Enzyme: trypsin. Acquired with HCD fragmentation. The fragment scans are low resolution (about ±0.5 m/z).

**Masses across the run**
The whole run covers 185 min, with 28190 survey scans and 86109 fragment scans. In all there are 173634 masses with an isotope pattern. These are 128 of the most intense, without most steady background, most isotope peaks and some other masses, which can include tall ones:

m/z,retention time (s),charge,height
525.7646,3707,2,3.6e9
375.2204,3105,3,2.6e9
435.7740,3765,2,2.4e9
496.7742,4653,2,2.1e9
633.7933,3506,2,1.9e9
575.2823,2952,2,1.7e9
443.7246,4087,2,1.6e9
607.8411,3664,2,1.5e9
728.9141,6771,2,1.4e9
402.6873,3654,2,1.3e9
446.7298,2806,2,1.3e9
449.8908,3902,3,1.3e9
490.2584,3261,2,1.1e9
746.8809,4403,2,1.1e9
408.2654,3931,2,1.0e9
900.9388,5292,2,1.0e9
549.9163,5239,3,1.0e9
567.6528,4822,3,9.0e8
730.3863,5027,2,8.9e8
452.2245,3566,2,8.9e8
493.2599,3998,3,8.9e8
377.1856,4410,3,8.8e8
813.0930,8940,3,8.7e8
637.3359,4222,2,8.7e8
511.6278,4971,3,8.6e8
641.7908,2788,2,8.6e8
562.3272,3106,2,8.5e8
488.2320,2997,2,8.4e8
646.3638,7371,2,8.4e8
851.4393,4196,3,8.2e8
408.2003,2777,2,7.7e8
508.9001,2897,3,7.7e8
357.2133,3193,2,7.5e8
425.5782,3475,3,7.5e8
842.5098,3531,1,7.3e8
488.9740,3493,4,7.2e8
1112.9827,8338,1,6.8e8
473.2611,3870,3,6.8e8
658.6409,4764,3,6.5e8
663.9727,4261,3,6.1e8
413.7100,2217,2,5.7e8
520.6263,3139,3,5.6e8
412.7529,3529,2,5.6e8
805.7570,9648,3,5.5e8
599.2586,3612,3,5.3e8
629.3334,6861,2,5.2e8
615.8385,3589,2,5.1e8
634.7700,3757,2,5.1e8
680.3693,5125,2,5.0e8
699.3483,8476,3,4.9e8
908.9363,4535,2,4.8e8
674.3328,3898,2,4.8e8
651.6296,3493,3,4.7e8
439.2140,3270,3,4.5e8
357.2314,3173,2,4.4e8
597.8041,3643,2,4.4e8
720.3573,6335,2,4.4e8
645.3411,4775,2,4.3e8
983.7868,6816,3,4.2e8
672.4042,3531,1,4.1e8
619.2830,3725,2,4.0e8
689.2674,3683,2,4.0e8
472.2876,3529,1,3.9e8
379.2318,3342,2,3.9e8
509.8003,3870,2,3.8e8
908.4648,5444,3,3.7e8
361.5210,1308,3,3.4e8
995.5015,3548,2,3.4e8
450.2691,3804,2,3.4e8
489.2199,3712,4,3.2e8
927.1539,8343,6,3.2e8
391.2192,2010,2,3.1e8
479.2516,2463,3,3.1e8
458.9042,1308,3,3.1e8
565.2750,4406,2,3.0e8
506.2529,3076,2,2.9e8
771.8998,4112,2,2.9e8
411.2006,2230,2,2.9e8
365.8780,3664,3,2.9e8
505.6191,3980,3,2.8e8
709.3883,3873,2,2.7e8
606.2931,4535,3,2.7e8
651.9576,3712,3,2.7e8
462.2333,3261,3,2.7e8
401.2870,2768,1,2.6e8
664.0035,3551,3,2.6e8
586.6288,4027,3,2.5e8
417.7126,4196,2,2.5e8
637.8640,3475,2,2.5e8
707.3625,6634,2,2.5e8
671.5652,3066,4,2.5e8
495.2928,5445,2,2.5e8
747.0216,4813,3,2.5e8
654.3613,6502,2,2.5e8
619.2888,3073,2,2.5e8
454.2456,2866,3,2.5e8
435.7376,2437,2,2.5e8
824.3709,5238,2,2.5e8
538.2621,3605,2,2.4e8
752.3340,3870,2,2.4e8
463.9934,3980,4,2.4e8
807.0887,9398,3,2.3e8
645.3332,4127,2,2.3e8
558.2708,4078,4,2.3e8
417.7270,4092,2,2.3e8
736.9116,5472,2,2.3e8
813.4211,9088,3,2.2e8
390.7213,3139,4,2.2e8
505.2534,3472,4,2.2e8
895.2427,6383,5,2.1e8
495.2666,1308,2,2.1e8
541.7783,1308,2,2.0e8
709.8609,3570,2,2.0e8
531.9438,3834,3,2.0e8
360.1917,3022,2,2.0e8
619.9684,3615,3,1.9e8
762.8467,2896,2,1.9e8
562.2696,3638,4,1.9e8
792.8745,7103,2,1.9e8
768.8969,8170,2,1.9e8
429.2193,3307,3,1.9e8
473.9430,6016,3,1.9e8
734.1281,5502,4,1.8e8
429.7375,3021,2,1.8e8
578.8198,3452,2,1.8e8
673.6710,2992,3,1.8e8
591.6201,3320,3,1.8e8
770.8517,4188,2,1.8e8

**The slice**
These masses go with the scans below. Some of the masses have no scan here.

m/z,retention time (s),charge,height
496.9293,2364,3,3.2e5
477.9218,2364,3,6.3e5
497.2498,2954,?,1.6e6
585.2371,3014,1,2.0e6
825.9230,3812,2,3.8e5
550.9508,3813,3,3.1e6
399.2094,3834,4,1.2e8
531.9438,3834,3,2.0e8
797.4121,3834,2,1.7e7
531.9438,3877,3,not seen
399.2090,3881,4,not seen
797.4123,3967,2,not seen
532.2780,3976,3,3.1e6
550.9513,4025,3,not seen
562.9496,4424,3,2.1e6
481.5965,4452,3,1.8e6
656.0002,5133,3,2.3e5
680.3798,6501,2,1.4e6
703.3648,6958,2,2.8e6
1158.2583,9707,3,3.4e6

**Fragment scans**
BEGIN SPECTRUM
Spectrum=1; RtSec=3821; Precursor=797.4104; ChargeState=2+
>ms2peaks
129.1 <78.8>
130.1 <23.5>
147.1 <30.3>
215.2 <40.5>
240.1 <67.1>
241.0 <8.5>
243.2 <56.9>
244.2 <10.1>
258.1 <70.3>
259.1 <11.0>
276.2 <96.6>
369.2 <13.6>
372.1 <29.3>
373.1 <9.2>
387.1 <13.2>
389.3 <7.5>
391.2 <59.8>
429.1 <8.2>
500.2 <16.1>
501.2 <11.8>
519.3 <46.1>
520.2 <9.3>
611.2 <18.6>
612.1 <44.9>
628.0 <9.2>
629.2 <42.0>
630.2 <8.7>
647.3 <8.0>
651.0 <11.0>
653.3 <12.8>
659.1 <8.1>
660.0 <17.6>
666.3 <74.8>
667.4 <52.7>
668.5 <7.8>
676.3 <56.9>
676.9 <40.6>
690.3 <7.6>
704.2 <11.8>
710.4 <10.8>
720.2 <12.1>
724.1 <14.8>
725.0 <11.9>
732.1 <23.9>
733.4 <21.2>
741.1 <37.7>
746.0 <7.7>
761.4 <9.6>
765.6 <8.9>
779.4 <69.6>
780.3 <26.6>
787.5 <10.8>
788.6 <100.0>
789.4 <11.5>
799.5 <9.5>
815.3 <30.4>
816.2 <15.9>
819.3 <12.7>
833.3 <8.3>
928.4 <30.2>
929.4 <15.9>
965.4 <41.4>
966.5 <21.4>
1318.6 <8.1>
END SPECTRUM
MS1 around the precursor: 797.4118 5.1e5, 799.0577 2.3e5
Matched peaks: {"129.1": "y1-18", "147.1": "y1", "215.2": "a2", "243.2": "b2", "258.1": "y2-18", "276.2": "y2", "372.1": "b3", "391.2": "y3", "500.2": "b4", "519.3": "y4", "520.2": "y4 isotope", "611.2": "b5-18", "612.1": "y9^2 or b5-17", "629.2": "b5", "630.2": "b5 isotope", "660.0": "b10^2", "666.3": "y5", "676.3": "y10^2", "741.1": "y11^2", "761.4": "y6-18", "779.4": "y6", "780.3": "y6 isotope", "788.6": "p-18^2", "815.3": "b6", "816.2": "b6 isotope", "928.4": "b7", "929.4": "b7 isotope", "965.4": "y7", "966.5": "y7 isotope", "1318.6": "b10"}
Top candidate: LEEKEWLFKDEK
Confidence in the match: 99%

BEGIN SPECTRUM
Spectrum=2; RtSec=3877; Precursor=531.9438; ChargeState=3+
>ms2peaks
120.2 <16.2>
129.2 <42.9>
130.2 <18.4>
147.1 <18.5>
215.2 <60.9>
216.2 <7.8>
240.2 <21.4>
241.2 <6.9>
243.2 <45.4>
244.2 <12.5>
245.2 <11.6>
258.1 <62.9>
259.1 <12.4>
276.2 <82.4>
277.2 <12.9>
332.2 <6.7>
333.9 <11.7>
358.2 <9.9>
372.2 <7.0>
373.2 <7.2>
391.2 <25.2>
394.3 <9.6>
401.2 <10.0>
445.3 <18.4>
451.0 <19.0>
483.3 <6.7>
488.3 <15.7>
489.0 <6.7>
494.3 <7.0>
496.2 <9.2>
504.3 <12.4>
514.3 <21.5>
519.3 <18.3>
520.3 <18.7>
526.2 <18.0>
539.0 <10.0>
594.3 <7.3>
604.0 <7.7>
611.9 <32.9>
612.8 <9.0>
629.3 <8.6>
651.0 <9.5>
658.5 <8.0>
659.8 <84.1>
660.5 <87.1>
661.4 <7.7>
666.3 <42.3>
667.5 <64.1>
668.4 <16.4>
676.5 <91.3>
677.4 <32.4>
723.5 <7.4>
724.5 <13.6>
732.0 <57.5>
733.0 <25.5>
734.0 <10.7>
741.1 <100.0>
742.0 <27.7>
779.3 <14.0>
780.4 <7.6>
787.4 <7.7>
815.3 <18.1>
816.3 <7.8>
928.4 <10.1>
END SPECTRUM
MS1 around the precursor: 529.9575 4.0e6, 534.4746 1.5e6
Same neutral mass as scan 1, at another charge. Shared peaks include that scan's y1, y2, y3, y4, y5, y6, y10^2 and y11^2.
Matched peaks: {"120.2": "imm. F", "147.1": "y1", "215.2": "a2", "243.2": "b2", "258.1": "y2-18", "276.2": "y2", "333.9": "y5^2", "372.2": "b3", "373.2": "y3-18", "391.2": "y3", "494.3": "y11^3", "519.3": "y4", "526.2": "p-18^3", "611.9": "y9^2", "629.3": "b5", "651.0": "b10-18^2", "659.8": "b10^2", "666.3": "y5", "676.5": "y10^2", "724.5": "b11^2", "741.1": "y11^2", "779.3": "y6", "780.4": "y6 isotope", "815.3": "b6", "816.3": "b6 isotope", "928.4": "b7"}
Top candidate: LEEKEWLFKDEK
Confidence in the match: 99%

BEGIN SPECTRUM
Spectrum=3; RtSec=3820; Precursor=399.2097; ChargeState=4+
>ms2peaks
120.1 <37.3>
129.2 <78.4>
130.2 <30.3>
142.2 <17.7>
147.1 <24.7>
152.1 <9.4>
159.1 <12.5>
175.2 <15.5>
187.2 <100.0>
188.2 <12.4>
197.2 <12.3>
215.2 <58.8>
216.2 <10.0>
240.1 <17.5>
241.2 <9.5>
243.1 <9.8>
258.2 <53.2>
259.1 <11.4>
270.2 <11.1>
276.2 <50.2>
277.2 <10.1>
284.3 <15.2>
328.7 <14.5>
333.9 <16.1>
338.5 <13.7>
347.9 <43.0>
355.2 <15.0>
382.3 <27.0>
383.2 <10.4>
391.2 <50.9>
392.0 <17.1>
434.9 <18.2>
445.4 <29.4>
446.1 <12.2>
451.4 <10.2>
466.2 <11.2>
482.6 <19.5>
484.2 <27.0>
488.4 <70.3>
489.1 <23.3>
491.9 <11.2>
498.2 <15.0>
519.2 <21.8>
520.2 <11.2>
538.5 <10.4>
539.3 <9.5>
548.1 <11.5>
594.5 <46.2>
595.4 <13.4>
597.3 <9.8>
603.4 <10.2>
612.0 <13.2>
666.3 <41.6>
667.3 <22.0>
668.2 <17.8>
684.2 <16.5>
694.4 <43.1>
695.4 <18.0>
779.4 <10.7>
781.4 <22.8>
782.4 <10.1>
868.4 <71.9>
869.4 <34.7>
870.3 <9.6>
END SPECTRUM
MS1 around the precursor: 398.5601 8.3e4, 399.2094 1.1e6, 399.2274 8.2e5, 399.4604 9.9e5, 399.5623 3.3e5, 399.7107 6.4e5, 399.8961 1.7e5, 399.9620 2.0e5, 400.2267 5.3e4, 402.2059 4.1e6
Same neutral mass as scan 2, at another charge. Shared peaks include that scan's y1, y2, y3, y4, y5, y5^2, y6 and y9^2.
Matched peaks: {"120.1": "imm. F", "129.2": "y1-18", "147.1": "y1", "159.1": "imm. W", "215.2": "a2", "243.1": "b2", "258.2": "y2-18", "276.2": "y2", "333.9": "y5^2", "391.2": "y3", "519.2": "y4", "538.5": "b8^2", "548.1": "y8^2", "612.0": "y9^2", "666.3": "y5", "667.3": "y5 isotope", "779.4": "y6"}
Top candidate: LEEKEWLFKDEK
Confidence in the match: 99%

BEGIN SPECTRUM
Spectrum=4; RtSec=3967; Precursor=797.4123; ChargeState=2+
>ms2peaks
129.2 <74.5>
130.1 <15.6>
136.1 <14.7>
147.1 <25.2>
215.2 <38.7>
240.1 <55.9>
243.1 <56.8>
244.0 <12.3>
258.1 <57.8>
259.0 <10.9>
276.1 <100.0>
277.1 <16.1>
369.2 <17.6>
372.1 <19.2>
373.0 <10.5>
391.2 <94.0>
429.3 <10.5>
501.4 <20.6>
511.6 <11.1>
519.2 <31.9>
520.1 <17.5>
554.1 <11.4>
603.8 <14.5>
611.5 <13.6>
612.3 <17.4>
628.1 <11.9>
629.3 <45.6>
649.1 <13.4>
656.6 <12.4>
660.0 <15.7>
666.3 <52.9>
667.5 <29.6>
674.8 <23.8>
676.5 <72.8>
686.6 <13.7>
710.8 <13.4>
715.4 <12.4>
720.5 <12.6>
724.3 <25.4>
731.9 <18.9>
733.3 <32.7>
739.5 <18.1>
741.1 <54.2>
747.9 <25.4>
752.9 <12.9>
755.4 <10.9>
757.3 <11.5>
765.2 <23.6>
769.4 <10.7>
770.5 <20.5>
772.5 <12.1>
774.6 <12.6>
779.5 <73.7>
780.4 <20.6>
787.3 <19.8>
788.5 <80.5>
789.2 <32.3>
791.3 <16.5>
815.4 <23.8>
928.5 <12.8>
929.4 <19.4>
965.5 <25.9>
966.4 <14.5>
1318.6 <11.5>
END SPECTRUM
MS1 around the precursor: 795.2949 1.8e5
The same neutral mass as scan 3, in a different charge state, but 2 min later. The peaks in common include that scan's b2, y1, y2, y3, y4, y5 and y6.
Matched peaks: {"147.1": "y1", "215.2": "a2", "243.1": "b2", "258.1": "y2-18", "276.1": "y2", "372.1": "b3", "391.2": "y3", "519.2": "y4", "612.3": "b5-17", "629.3": "b5", "660.0": "b10^2", "666.3": "y5", "667.5": "y5 isotope", "676.5": "y10^2", "724.3": "b11^2", "741.1": "y11^2", "779.5": "y6", "780.4": "y6 isotope", "788.5": "p-18^2", "789.2": "p-17^2", "815.4": "b6", "928.5": "b7", "965.5": "y7", "966.4": "y7 isotope", "1318.6": "b10"}
Top candidate: LEEKEWLFKDEK
Confidence in the match: 99%

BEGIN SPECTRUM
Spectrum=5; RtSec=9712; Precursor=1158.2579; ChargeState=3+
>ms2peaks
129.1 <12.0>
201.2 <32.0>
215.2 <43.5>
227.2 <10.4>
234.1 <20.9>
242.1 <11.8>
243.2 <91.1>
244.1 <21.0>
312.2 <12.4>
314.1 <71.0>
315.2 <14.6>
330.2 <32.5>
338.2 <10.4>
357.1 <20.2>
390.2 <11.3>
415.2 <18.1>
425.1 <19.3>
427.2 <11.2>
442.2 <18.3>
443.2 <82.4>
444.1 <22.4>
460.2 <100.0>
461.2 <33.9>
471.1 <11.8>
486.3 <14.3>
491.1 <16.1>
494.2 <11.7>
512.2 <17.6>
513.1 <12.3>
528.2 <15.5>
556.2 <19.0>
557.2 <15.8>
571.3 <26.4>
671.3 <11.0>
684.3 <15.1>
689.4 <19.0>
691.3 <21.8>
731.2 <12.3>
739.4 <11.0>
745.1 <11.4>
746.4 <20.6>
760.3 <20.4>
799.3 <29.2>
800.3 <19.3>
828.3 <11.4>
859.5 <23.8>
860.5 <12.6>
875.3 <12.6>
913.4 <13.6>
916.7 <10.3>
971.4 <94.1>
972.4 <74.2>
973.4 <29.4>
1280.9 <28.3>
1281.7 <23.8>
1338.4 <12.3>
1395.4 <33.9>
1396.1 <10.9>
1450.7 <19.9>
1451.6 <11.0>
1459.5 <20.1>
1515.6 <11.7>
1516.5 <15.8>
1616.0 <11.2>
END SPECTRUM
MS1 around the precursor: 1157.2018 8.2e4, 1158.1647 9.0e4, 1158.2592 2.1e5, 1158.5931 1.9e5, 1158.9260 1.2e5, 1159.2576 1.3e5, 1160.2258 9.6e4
Matched peaks: {"129.1": "y1-18", "215.2": "a2", "234.1": "y2", "243.2": "b2", "314.1": "b3", "415.2": "a4", "425.1": "b4-18", "442.2": "y4-18", "443.2": "b4", "444.1": "b4 isotope", "460.2": "y4", "461.2": "y4 isotope", "486.3": "y9^2", "528.2": "a5", "556.2": "b5", "571.3": "y5-17", "671.3": "y6-18", "684.3": "b6", "689.4": "y6", "745.1": "y13^2", "760.3": "y7", "799.3": "b7", "800.3": "b7 isotope", "971.4": "y9", "972.4": "y9 isotope", "1280.9": "y22^2", "1515.6": "y26^2"}
Top candidate: IEAELQDIC(+57.02)NDVLELLDKYLIPNATQPESK selected as M+1
Confidence in the match: 45%
Other possibilities: IEAELQDIC(+57.02)NDVLELLDKYLIPN(+0.98)ATQPESK 35%

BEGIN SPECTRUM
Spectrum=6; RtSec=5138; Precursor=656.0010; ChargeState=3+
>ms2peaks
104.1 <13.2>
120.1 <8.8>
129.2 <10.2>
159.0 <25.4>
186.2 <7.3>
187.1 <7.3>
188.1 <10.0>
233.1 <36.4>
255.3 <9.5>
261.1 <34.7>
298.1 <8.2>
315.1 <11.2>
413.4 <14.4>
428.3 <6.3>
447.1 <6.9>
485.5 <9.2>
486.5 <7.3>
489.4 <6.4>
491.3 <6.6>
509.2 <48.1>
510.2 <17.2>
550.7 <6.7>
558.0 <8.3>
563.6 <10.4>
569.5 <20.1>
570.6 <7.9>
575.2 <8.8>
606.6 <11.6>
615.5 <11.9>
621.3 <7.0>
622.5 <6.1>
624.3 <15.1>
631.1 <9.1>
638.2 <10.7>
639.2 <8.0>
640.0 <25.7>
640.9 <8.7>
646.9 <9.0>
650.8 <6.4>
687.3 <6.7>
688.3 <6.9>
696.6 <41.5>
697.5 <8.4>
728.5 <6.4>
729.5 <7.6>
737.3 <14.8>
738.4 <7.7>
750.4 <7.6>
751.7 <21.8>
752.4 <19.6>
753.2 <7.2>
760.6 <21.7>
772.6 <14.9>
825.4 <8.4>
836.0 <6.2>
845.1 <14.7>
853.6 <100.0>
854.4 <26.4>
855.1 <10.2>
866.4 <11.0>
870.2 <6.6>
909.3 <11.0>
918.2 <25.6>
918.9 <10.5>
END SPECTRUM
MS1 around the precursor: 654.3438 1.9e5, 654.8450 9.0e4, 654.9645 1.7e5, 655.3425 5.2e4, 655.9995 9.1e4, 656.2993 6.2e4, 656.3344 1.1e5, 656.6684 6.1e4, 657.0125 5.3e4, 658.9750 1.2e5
Matched peaks: {"159.0": "imm. W", "233.1": "a2", "255.3": "y5^2", "261.1": "b2", "447.1": "b3", "491.3": "y5-18", "509.2": "y5", "510.2": "y5 isotope", "550.7": "b8^2", "569.5": "y14^3", "575.2": "b4", "615.5": "b9^2", "624.3": "y6", "640.0": "y11^2", "687.3": "y12-18^2", "688.3": "b5", "696.6": "y12^2", "729.5": "b11^2", "737.3": "y7", "738.4": "y7 isotope", "760.6": "y13^2", "853.6": "y14^2", "866.4": "y8", "918.2": "y15^2"}
Top candidate: MEWQLK(+57.02)VQELDPAGHK
Confidence in the match: 70%

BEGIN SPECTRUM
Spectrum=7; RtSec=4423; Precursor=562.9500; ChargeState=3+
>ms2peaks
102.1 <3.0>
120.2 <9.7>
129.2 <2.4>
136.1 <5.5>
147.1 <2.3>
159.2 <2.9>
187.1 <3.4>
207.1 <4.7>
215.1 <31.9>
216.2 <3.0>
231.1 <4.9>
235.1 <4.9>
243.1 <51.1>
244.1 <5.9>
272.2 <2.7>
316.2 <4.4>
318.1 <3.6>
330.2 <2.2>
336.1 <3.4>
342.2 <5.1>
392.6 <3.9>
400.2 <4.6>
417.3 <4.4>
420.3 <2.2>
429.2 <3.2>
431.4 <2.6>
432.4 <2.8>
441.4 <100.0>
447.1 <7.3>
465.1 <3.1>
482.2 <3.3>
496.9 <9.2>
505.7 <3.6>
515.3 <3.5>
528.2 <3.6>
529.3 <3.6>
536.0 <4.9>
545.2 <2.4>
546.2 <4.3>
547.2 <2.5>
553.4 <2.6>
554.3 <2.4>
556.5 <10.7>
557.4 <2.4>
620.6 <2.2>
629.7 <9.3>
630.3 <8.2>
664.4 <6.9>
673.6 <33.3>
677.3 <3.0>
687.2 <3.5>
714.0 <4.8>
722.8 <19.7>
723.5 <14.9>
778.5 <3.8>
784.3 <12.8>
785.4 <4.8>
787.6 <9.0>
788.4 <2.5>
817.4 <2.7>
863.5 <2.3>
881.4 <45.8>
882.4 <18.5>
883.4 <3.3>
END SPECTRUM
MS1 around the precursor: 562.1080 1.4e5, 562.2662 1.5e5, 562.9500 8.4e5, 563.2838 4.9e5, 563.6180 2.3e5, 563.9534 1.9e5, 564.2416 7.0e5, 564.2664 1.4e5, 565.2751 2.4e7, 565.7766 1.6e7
Matched peaks: {"120.2": "imm. F", "215.1": "a2", "243.1": "b2", "272.2": "y2", "342.2": "b3", "400.2": "y3", "429.2": "b4", "441.4": "y8^2", "496.9": "y9-18^2", "505.7": "y9^2", "515.3": "y4", "556.5": "y10^2", "629.7": "y11^2", "630.3": "y5", "673.6": "y12^2", "677.3": "b6", "687.2": "y6", "722.8": "y13^2", "784.3": "y7", "785.4": "y7 isotope", "787.6": "y14^2", "881.4": "y8", "882.4": "y8 isotope"}
Top candidate: LEVSFTEPPGDDKPR
Confidence in the match: 99%

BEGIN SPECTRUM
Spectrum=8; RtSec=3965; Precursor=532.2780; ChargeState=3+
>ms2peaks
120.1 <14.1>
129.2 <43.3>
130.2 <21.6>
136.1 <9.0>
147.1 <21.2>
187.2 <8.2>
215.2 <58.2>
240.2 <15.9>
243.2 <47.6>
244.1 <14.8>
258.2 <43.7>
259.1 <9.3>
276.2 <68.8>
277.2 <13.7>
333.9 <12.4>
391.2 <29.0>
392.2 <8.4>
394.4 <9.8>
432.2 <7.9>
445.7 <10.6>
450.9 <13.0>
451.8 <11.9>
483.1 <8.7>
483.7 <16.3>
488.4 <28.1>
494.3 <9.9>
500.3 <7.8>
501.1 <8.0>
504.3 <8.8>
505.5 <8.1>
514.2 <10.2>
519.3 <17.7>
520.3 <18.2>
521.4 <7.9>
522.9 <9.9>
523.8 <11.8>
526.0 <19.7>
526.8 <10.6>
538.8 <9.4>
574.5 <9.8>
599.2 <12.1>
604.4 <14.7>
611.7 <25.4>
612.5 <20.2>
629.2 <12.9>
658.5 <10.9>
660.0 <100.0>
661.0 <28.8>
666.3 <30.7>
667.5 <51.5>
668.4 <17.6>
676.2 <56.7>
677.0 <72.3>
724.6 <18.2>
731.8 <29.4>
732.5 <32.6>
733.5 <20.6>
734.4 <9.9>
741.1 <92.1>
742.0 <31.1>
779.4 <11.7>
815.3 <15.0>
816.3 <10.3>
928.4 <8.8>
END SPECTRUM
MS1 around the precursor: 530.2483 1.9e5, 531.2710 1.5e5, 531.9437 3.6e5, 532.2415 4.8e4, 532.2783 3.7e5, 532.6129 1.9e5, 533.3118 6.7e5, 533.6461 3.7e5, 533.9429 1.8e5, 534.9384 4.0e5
Matched peaks: {"120.1": "imm. F", "129.2": "y1-18", "147.1": "y1", "215.2": "a2", "243.2": "b2", "258.2": "y2-18", "276.2": "y2", "333.9": "y5^2", "391.2": "y3", "392.2": "y3 isotope", "500.3": "b4", "519.3": "y4", "526.0": "p-18^3", "660.0": "b10^2", "666.3": "y5", "676.2": "y10^2", "724.6": "b11^2", "741.1": "y11^2", "779.4": "y6", "815.3": "b6"}
Top candidate: LEEKEWLFKDEK selected as M+1
Confidence in the match: 99%

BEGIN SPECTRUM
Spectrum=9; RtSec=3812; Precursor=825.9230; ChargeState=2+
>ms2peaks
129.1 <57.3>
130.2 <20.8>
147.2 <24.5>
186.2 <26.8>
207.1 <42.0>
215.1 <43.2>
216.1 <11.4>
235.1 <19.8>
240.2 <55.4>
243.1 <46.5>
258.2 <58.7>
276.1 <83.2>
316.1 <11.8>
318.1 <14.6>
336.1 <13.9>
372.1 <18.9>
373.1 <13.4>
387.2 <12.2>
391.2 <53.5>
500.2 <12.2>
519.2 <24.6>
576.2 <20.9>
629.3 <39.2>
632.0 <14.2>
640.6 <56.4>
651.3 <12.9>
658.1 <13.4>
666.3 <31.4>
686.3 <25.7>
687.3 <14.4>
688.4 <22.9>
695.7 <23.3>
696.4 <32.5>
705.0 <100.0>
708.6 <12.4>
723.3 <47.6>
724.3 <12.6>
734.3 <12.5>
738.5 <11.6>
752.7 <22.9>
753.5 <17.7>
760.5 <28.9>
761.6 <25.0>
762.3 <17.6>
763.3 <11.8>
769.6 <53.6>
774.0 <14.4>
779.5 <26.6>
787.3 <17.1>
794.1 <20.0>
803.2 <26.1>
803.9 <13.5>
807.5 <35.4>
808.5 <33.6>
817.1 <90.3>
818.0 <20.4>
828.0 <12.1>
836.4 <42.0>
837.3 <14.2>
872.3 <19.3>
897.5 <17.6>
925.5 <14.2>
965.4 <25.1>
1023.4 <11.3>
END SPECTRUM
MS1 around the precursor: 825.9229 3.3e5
Matched peaks: {"129.1": "y1-18", "147.2": "y1", "215.1": "a2", "243.1": "b2", "258.2": "y2-18", "276.1": "y2", "372.1": "b3", "391.2": "y3", "519.2": "y4", "640.6": "y9^2", "666.3": "y5", "686.3": "b5", "687.3": "b5 isotope", "705.0": "y10^2", "769.6": "y11^2", "779.5": "y6", "817.1": "p-18^2", "872.3": "b6", "965.4": "y7"}
Top candidate: LEEK(+57.02)EWLFKDEK
Confidence in the match: 50%
Other possibilities: LEEKE(+57.02)WLFKDEK 15%; LEEKEWLFK(+57.02)DEK 5%

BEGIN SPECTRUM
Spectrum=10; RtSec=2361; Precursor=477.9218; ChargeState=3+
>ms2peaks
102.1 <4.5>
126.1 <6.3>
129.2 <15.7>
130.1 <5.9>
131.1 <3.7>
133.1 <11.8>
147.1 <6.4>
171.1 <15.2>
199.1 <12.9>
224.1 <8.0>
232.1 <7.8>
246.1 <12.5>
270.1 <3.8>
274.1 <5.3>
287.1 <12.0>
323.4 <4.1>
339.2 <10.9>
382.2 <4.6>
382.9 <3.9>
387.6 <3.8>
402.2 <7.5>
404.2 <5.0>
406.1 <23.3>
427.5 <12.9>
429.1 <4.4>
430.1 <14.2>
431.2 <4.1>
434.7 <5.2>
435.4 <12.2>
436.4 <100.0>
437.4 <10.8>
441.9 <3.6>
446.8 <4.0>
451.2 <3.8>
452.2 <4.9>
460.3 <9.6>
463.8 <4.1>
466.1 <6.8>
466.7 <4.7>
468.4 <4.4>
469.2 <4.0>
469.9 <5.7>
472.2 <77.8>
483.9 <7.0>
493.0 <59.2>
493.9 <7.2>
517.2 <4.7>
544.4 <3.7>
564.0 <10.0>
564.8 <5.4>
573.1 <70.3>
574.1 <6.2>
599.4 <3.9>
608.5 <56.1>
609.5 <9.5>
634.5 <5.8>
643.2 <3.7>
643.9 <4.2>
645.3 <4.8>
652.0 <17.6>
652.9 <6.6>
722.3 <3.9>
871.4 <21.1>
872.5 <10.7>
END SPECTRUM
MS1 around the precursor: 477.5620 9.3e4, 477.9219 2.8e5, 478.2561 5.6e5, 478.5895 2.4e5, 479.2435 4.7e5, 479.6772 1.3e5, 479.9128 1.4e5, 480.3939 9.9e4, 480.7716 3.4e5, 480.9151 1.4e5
Matched peaks: {"102.1": "a1", "129.2": "y1-18", "147.1": "y1", "199.1": "b2-18", "270.1": "b3-18", "404.2": "y3", "406.1": "y10^3", "427.5": "y7-18^2", "430.1": "b4-18", "431.2": "b4-18 isotope", "436.4": "y7^2", "472.2": "p-18^3", "493.0": "y8^2", "517.2": "y4", "564.0": "y9-18^2", "573.1": "y9^2", "608.5": "y10^2", "645.3": "y5", "652.0": "y11^2", "871.4": "y7", "872.5": "y7 isotope"}
Top candidate: ESAC(+57.02)LPEKLKEK
Confidence in the match: 99%

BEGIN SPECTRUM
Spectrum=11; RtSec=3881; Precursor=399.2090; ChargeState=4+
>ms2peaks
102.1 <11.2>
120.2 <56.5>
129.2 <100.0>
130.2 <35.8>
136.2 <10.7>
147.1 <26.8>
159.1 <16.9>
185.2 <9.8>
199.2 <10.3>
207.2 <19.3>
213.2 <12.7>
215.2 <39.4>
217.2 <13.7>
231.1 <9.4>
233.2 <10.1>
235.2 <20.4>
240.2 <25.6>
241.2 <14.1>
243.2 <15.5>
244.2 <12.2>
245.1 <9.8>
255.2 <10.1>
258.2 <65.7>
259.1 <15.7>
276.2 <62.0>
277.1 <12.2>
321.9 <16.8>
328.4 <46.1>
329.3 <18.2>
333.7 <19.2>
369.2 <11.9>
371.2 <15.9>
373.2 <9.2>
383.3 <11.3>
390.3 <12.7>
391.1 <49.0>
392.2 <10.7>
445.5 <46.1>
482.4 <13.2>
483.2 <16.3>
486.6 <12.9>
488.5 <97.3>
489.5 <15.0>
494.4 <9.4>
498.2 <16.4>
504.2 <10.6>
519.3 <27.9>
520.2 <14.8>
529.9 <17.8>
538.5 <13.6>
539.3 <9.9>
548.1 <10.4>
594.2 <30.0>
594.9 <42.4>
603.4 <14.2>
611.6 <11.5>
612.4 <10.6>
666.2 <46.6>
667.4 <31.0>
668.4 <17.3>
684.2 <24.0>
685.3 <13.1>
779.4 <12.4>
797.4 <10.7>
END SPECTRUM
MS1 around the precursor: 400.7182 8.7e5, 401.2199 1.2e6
Same neutral mass as scan 1, at another charge. Recurring here: scan 1's b2, y1, y2, y3, y4, y5 and y6.
Matched peaks: {"120.2": "imm. F", "129.2": "y1-18", "147.1": "y1", "159.1": "imm. W", "215.2": "a2", "243.2": "b2", "258.2": "y2-18", "276.2": "y2", "333.7": "y5^2", "373.2": "y3-18", "390.3": "y6^2", "391.1": "y3", "392.2": "y3 isotope", "483.2": "y7^2 or b4-17", "519.3": "y4", "538.5": "b8^2", "548.1": "y8^2", "666.2": "y5", "779.4": "y6", "797.4": "b6-18"}
Top candidate: LEEKEWLFKDEK
Confidence in the match: 99%

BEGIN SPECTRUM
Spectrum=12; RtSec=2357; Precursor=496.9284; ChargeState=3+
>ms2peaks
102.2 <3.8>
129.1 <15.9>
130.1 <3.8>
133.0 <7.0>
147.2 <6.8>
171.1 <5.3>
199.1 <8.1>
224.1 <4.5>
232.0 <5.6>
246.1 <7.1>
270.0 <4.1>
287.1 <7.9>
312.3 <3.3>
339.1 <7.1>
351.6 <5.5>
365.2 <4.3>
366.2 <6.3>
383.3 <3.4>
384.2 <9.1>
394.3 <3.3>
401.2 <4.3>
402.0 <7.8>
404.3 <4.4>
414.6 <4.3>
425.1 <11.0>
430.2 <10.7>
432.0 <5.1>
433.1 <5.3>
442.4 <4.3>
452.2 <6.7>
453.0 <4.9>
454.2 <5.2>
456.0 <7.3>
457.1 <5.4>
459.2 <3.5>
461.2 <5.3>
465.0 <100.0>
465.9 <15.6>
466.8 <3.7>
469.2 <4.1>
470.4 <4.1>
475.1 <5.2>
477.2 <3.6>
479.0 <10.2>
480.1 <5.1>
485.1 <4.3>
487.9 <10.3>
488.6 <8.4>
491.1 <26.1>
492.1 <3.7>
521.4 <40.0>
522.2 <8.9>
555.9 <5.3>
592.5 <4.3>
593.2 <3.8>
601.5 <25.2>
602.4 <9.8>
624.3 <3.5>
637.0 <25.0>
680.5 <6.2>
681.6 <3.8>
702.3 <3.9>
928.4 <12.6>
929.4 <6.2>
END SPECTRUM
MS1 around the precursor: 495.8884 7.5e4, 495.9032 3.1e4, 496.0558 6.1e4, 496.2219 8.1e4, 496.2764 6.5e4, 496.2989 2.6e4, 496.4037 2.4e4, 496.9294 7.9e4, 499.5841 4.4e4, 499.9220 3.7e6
Matched peaks: {"129.1": "y1-18", "147.2": "y1", "199.1": "b2-18", "425.1": "y10^3", "430.2": "b4-18", "461.2": "y3", "465.0": "y7^2", "491.1": "p-18^3", "521.4": "y8^2", "601.5": "y9^2", "637.0": "y10^2", "680.5": "y11^2", "702.3": "y5", "928.4": "y7", "929.4": "y7 isotope"}
Top candidate: ESAC(+57.02)LPEKLK(+57.02)EK
Confidence in the match: 40%
Other possibilities: ESAC(+57.02)LPEK(+57.02)LKEK 30%

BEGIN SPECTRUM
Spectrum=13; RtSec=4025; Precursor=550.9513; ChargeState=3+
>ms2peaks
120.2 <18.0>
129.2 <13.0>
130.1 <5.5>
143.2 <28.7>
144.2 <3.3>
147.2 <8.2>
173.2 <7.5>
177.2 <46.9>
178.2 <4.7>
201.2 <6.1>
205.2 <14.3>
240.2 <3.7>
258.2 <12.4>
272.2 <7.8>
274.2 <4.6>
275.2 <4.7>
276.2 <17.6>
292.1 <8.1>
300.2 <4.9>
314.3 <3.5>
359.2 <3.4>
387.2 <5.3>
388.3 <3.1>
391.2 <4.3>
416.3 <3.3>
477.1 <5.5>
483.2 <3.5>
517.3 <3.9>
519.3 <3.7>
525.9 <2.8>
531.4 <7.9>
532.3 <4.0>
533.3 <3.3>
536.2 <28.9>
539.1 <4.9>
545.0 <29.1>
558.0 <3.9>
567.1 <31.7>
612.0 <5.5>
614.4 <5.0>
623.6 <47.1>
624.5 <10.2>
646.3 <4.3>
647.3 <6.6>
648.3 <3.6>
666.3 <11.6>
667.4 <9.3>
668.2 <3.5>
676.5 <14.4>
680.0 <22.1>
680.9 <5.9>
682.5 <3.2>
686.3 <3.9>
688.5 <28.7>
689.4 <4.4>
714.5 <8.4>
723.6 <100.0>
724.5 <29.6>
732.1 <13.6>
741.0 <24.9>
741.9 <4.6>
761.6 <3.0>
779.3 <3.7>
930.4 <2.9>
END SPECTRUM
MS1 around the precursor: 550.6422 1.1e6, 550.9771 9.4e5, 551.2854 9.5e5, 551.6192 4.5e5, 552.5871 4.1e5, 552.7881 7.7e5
Relative to scan 4, the neutral mass is about 57.02 Da heavier. The peaks in common include that scan's y1, y2, y3, y4, y5, y6, y10^2 and y11^2. Moved by the same mass, divided by the ion's charge: scan 4's b2 to 300.2, b5 to 686.3, b10^2 to 688.5.
Matched peaks: {"120.2": "imm. F", "129.2": "y1-18", "143.2": "a1", "147.2": "y1", "258.2": "y2-18", "272.2": "a2", "276.2": "y2", "300.2": "b2", "391.2": "y3", "519.3": "y4", "545.0": "p-18^3", "567.1": "b8^2", "612.0": "y9^2", "666.3": "y5", "676.5": "y10^2", "686.3": "b5", "688.5": "b10^2", "732.1": "y11-18^2", "741.0": "y11^2", "779.3": "y6"}
Top candidate: (+57.02)-LEEKEWLFKDEK
Confidence in the match: 85%

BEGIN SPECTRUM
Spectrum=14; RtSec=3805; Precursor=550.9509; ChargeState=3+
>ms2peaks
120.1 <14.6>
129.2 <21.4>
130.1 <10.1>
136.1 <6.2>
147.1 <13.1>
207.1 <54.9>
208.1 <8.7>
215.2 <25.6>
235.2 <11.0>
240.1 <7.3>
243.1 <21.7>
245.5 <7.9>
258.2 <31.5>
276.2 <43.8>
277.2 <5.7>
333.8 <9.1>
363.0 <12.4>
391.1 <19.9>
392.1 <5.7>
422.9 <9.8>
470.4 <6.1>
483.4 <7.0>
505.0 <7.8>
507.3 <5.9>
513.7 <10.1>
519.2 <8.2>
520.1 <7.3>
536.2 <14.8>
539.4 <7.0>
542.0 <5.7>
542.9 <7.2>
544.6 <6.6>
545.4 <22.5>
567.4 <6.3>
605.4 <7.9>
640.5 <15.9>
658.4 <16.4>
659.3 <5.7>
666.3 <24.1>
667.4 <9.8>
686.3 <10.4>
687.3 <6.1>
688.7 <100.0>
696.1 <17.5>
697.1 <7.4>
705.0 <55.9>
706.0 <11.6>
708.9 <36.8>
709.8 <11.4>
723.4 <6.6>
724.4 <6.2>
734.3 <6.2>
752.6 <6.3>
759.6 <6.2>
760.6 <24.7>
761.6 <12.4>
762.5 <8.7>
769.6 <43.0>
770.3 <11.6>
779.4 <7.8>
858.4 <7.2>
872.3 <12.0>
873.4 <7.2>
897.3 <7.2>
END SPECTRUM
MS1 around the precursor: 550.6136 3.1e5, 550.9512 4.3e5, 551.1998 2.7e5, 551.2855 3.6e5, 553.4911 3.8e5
The same precursor as scan 13, but 4 min earlier. A modification may sit on another residue here, which would move the fragments between the two sites. Shared peaks include that scan's b5, b10^2, y1, y2, y3, y4, y5 and y6.
Matched peaks: {"120.1": "imm. F", "129.2": "y1-18", "147.1": "y1", "243.1": "b2", "276.2": "y2", "333.8": "y5^2", "391.1": "y3", "392.1": "y3 isotope", "483.4": "y7^2", "519.2": "y4", "640.5": "y9^2", "666.3": "y5", "667.4": "y5 isotope", "686.3": "b5", "688.7": "b10^2", "696.1": "y10-18^2", "705.0": "y10^2", "760.6": "y11-18^2", "769.6": "y11^2", "779.4": "y6", "872.3": "b6", "873.4": "b6 isotope"}
Top candidate: LEEK(+57.02)EWLFKDEK
Confidence in the match: 65%
Other possibilities: LEEKE(+57.02)WLFKDEK 5%

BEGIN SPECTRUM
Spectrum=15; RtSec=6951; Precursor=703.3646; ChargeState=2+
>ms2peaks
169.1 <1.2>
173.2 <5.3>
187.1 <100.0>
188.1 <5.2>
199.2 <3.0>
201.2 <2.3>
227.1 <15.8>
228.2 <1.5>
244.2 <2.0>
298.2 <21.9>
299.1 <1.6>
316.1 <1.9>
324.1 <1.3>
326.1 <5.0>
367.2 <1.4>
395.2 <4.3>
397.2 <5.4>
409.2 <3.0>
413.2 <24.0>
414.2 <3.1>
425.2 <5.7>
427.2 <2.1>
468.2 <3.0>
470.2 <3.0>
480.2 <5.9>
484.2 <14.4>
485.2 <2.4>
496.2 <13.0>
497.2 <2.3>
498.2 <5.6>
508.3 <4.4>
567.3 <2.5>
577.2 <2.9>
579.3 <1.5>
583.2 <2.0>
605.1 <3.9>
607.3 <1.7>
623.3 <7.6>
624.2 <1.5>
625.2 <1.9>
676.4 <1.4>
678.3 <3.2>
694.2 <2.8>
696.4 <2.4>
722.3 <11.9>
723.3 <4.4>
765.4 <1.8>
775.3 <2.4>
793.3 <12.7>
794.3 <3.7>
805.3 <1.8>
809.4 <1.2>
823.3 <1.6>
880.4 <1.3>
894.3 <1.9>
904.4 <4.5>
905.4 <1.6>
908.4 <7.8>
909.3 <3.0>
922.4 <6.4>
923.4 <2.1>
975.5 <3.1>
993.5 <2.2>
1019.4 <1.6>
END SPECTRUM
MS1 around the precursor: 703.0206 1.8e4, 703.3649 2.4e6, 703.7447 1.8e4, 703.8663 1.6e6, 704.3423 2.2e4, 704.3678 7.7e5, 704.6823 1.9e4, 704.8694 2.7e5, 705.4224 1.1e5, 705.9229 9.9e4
Matched peaks: {"173.2": "a2", "187.1": "y2", "201.2": "b2", "298.2": "b3", "316.1": "y3", "395.2": "y4-18", "409.2": "b4-18", "413.2": "y4", "414.2": "y4 isotope", "427.2": "b4", "470.2": "a5", "480.2": "b5-18", "484.2": "y5", "485.2": "y5 isotope", "498.2": "b5", "567.3": "a6", "577.2": "b6-18", "583.2": "y6", "793.3": "y8-18", "794.3": "y8-18 isotope", "904.4": "b9-18", "905.4": "b9-18 isotope", "908.4": "y9", "909.3": "y9 isotope", "922.4": "b9", "923.4": "b9 isotope", "975.5": "b10-18", "993.5": "b10"}
Top candidate: SLPEAPLDVAPEPA
Confidence in the match: 99%

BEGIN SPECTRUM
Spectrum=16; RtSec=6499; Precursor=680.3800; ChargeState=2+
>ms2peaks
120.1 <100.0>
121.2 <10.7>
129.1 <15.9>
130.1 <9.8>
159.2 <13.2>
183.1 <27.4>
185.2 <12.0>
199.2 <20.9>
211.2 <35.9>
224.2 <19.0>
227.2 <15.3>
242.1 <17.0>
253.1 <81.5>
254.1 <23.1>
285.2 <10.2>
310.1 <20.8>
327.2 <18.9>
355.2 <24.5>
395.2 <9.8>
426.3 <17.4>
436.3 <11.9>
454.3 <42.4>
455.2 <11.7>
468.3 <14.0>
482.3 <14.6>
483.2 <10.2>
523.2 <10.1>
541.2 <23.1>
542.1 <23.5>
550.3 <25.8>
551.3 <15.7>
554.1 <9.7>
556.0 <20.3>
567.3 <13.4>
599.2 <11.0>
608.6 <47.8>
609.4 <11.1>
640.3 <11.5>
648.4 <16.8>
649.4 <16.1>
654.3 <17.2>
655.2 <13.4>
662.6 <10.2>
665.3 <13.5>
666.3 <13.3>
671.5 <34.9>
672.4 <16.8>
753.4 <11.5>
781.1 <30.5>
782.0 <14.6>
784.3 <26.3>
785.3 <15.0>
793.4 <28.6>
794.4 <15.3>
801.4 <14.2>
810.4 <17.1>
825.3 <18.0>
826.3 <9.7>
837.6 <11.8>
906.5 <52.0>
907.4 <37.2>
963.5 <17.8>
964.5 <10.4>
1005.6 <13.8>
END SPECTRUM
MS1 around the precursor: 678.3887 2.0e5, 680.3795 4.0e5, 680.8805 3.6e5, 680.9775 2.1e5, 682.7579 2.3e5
Matched peaks: {"120.1": "imm. F", "224.2": "b3-18", "242.1": "b3", "253.1": "y2", "327.2": "a4", "355.2": "b4", "426.3": "a5", "436.3": "b5-18", "454.3": "b5", "455.2": "b5 isotope", "550.3": "y5", "567.3": "b6", "608.6": "y11^2", "665.3": "y6", "671.5": "p-18^2", "793.4": "y7", "794.4": "y7 isotope", "810.4": "b8", "906.5": "y8", "907.4": "y8 isotope", "1005.6": "y9"}
Top candidate: GSPLVLKDPSLFS
Confidence in the match: 99%

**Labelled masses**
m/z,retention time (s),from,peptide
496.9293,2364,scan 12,ESAC(+57.02)LPEKLK(+57.02)EK (only a guess)
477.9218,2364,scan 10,ESAC(+57.02)LPEKLKEK
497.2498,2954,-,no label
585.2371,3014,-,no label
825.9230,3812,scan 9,LEEK(+57.02)EWLFKDEK (only a guess)
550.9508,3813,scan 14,LEEK(+57.02)EWLFKDEK (uncertain)
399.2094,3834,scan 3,LEEKEWLFKDEK
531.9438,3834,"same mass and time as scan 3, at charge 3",LEEKEWLFKDEK
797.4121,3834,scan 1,LEEKEWLFKDEK
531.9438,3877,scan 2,LEEKEWLFKDEK
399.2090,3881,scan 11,LEEKEWLFKDEK
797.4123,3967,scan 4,LEEKEWLFKDEK
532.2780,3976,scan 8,LEEKEWLFKDEK selected as M+1
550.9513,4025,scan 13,(+57.02)-LEEKEWLFKDEK
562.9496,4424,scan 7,LEVSFTEPPGDDKPR
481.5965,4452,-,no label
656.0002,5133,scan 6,MEWQLK(+57.02)VQELDPAGHK (uncertain)
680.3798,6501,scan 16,GSPLVLKDPSLFS
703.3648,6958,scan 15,SLPEAPLDVAPEPA
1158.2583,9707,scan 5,IEAELQDIC(+57.02)NDVLELLDKYLIPNATQPESK selected as M+1 (only a guess)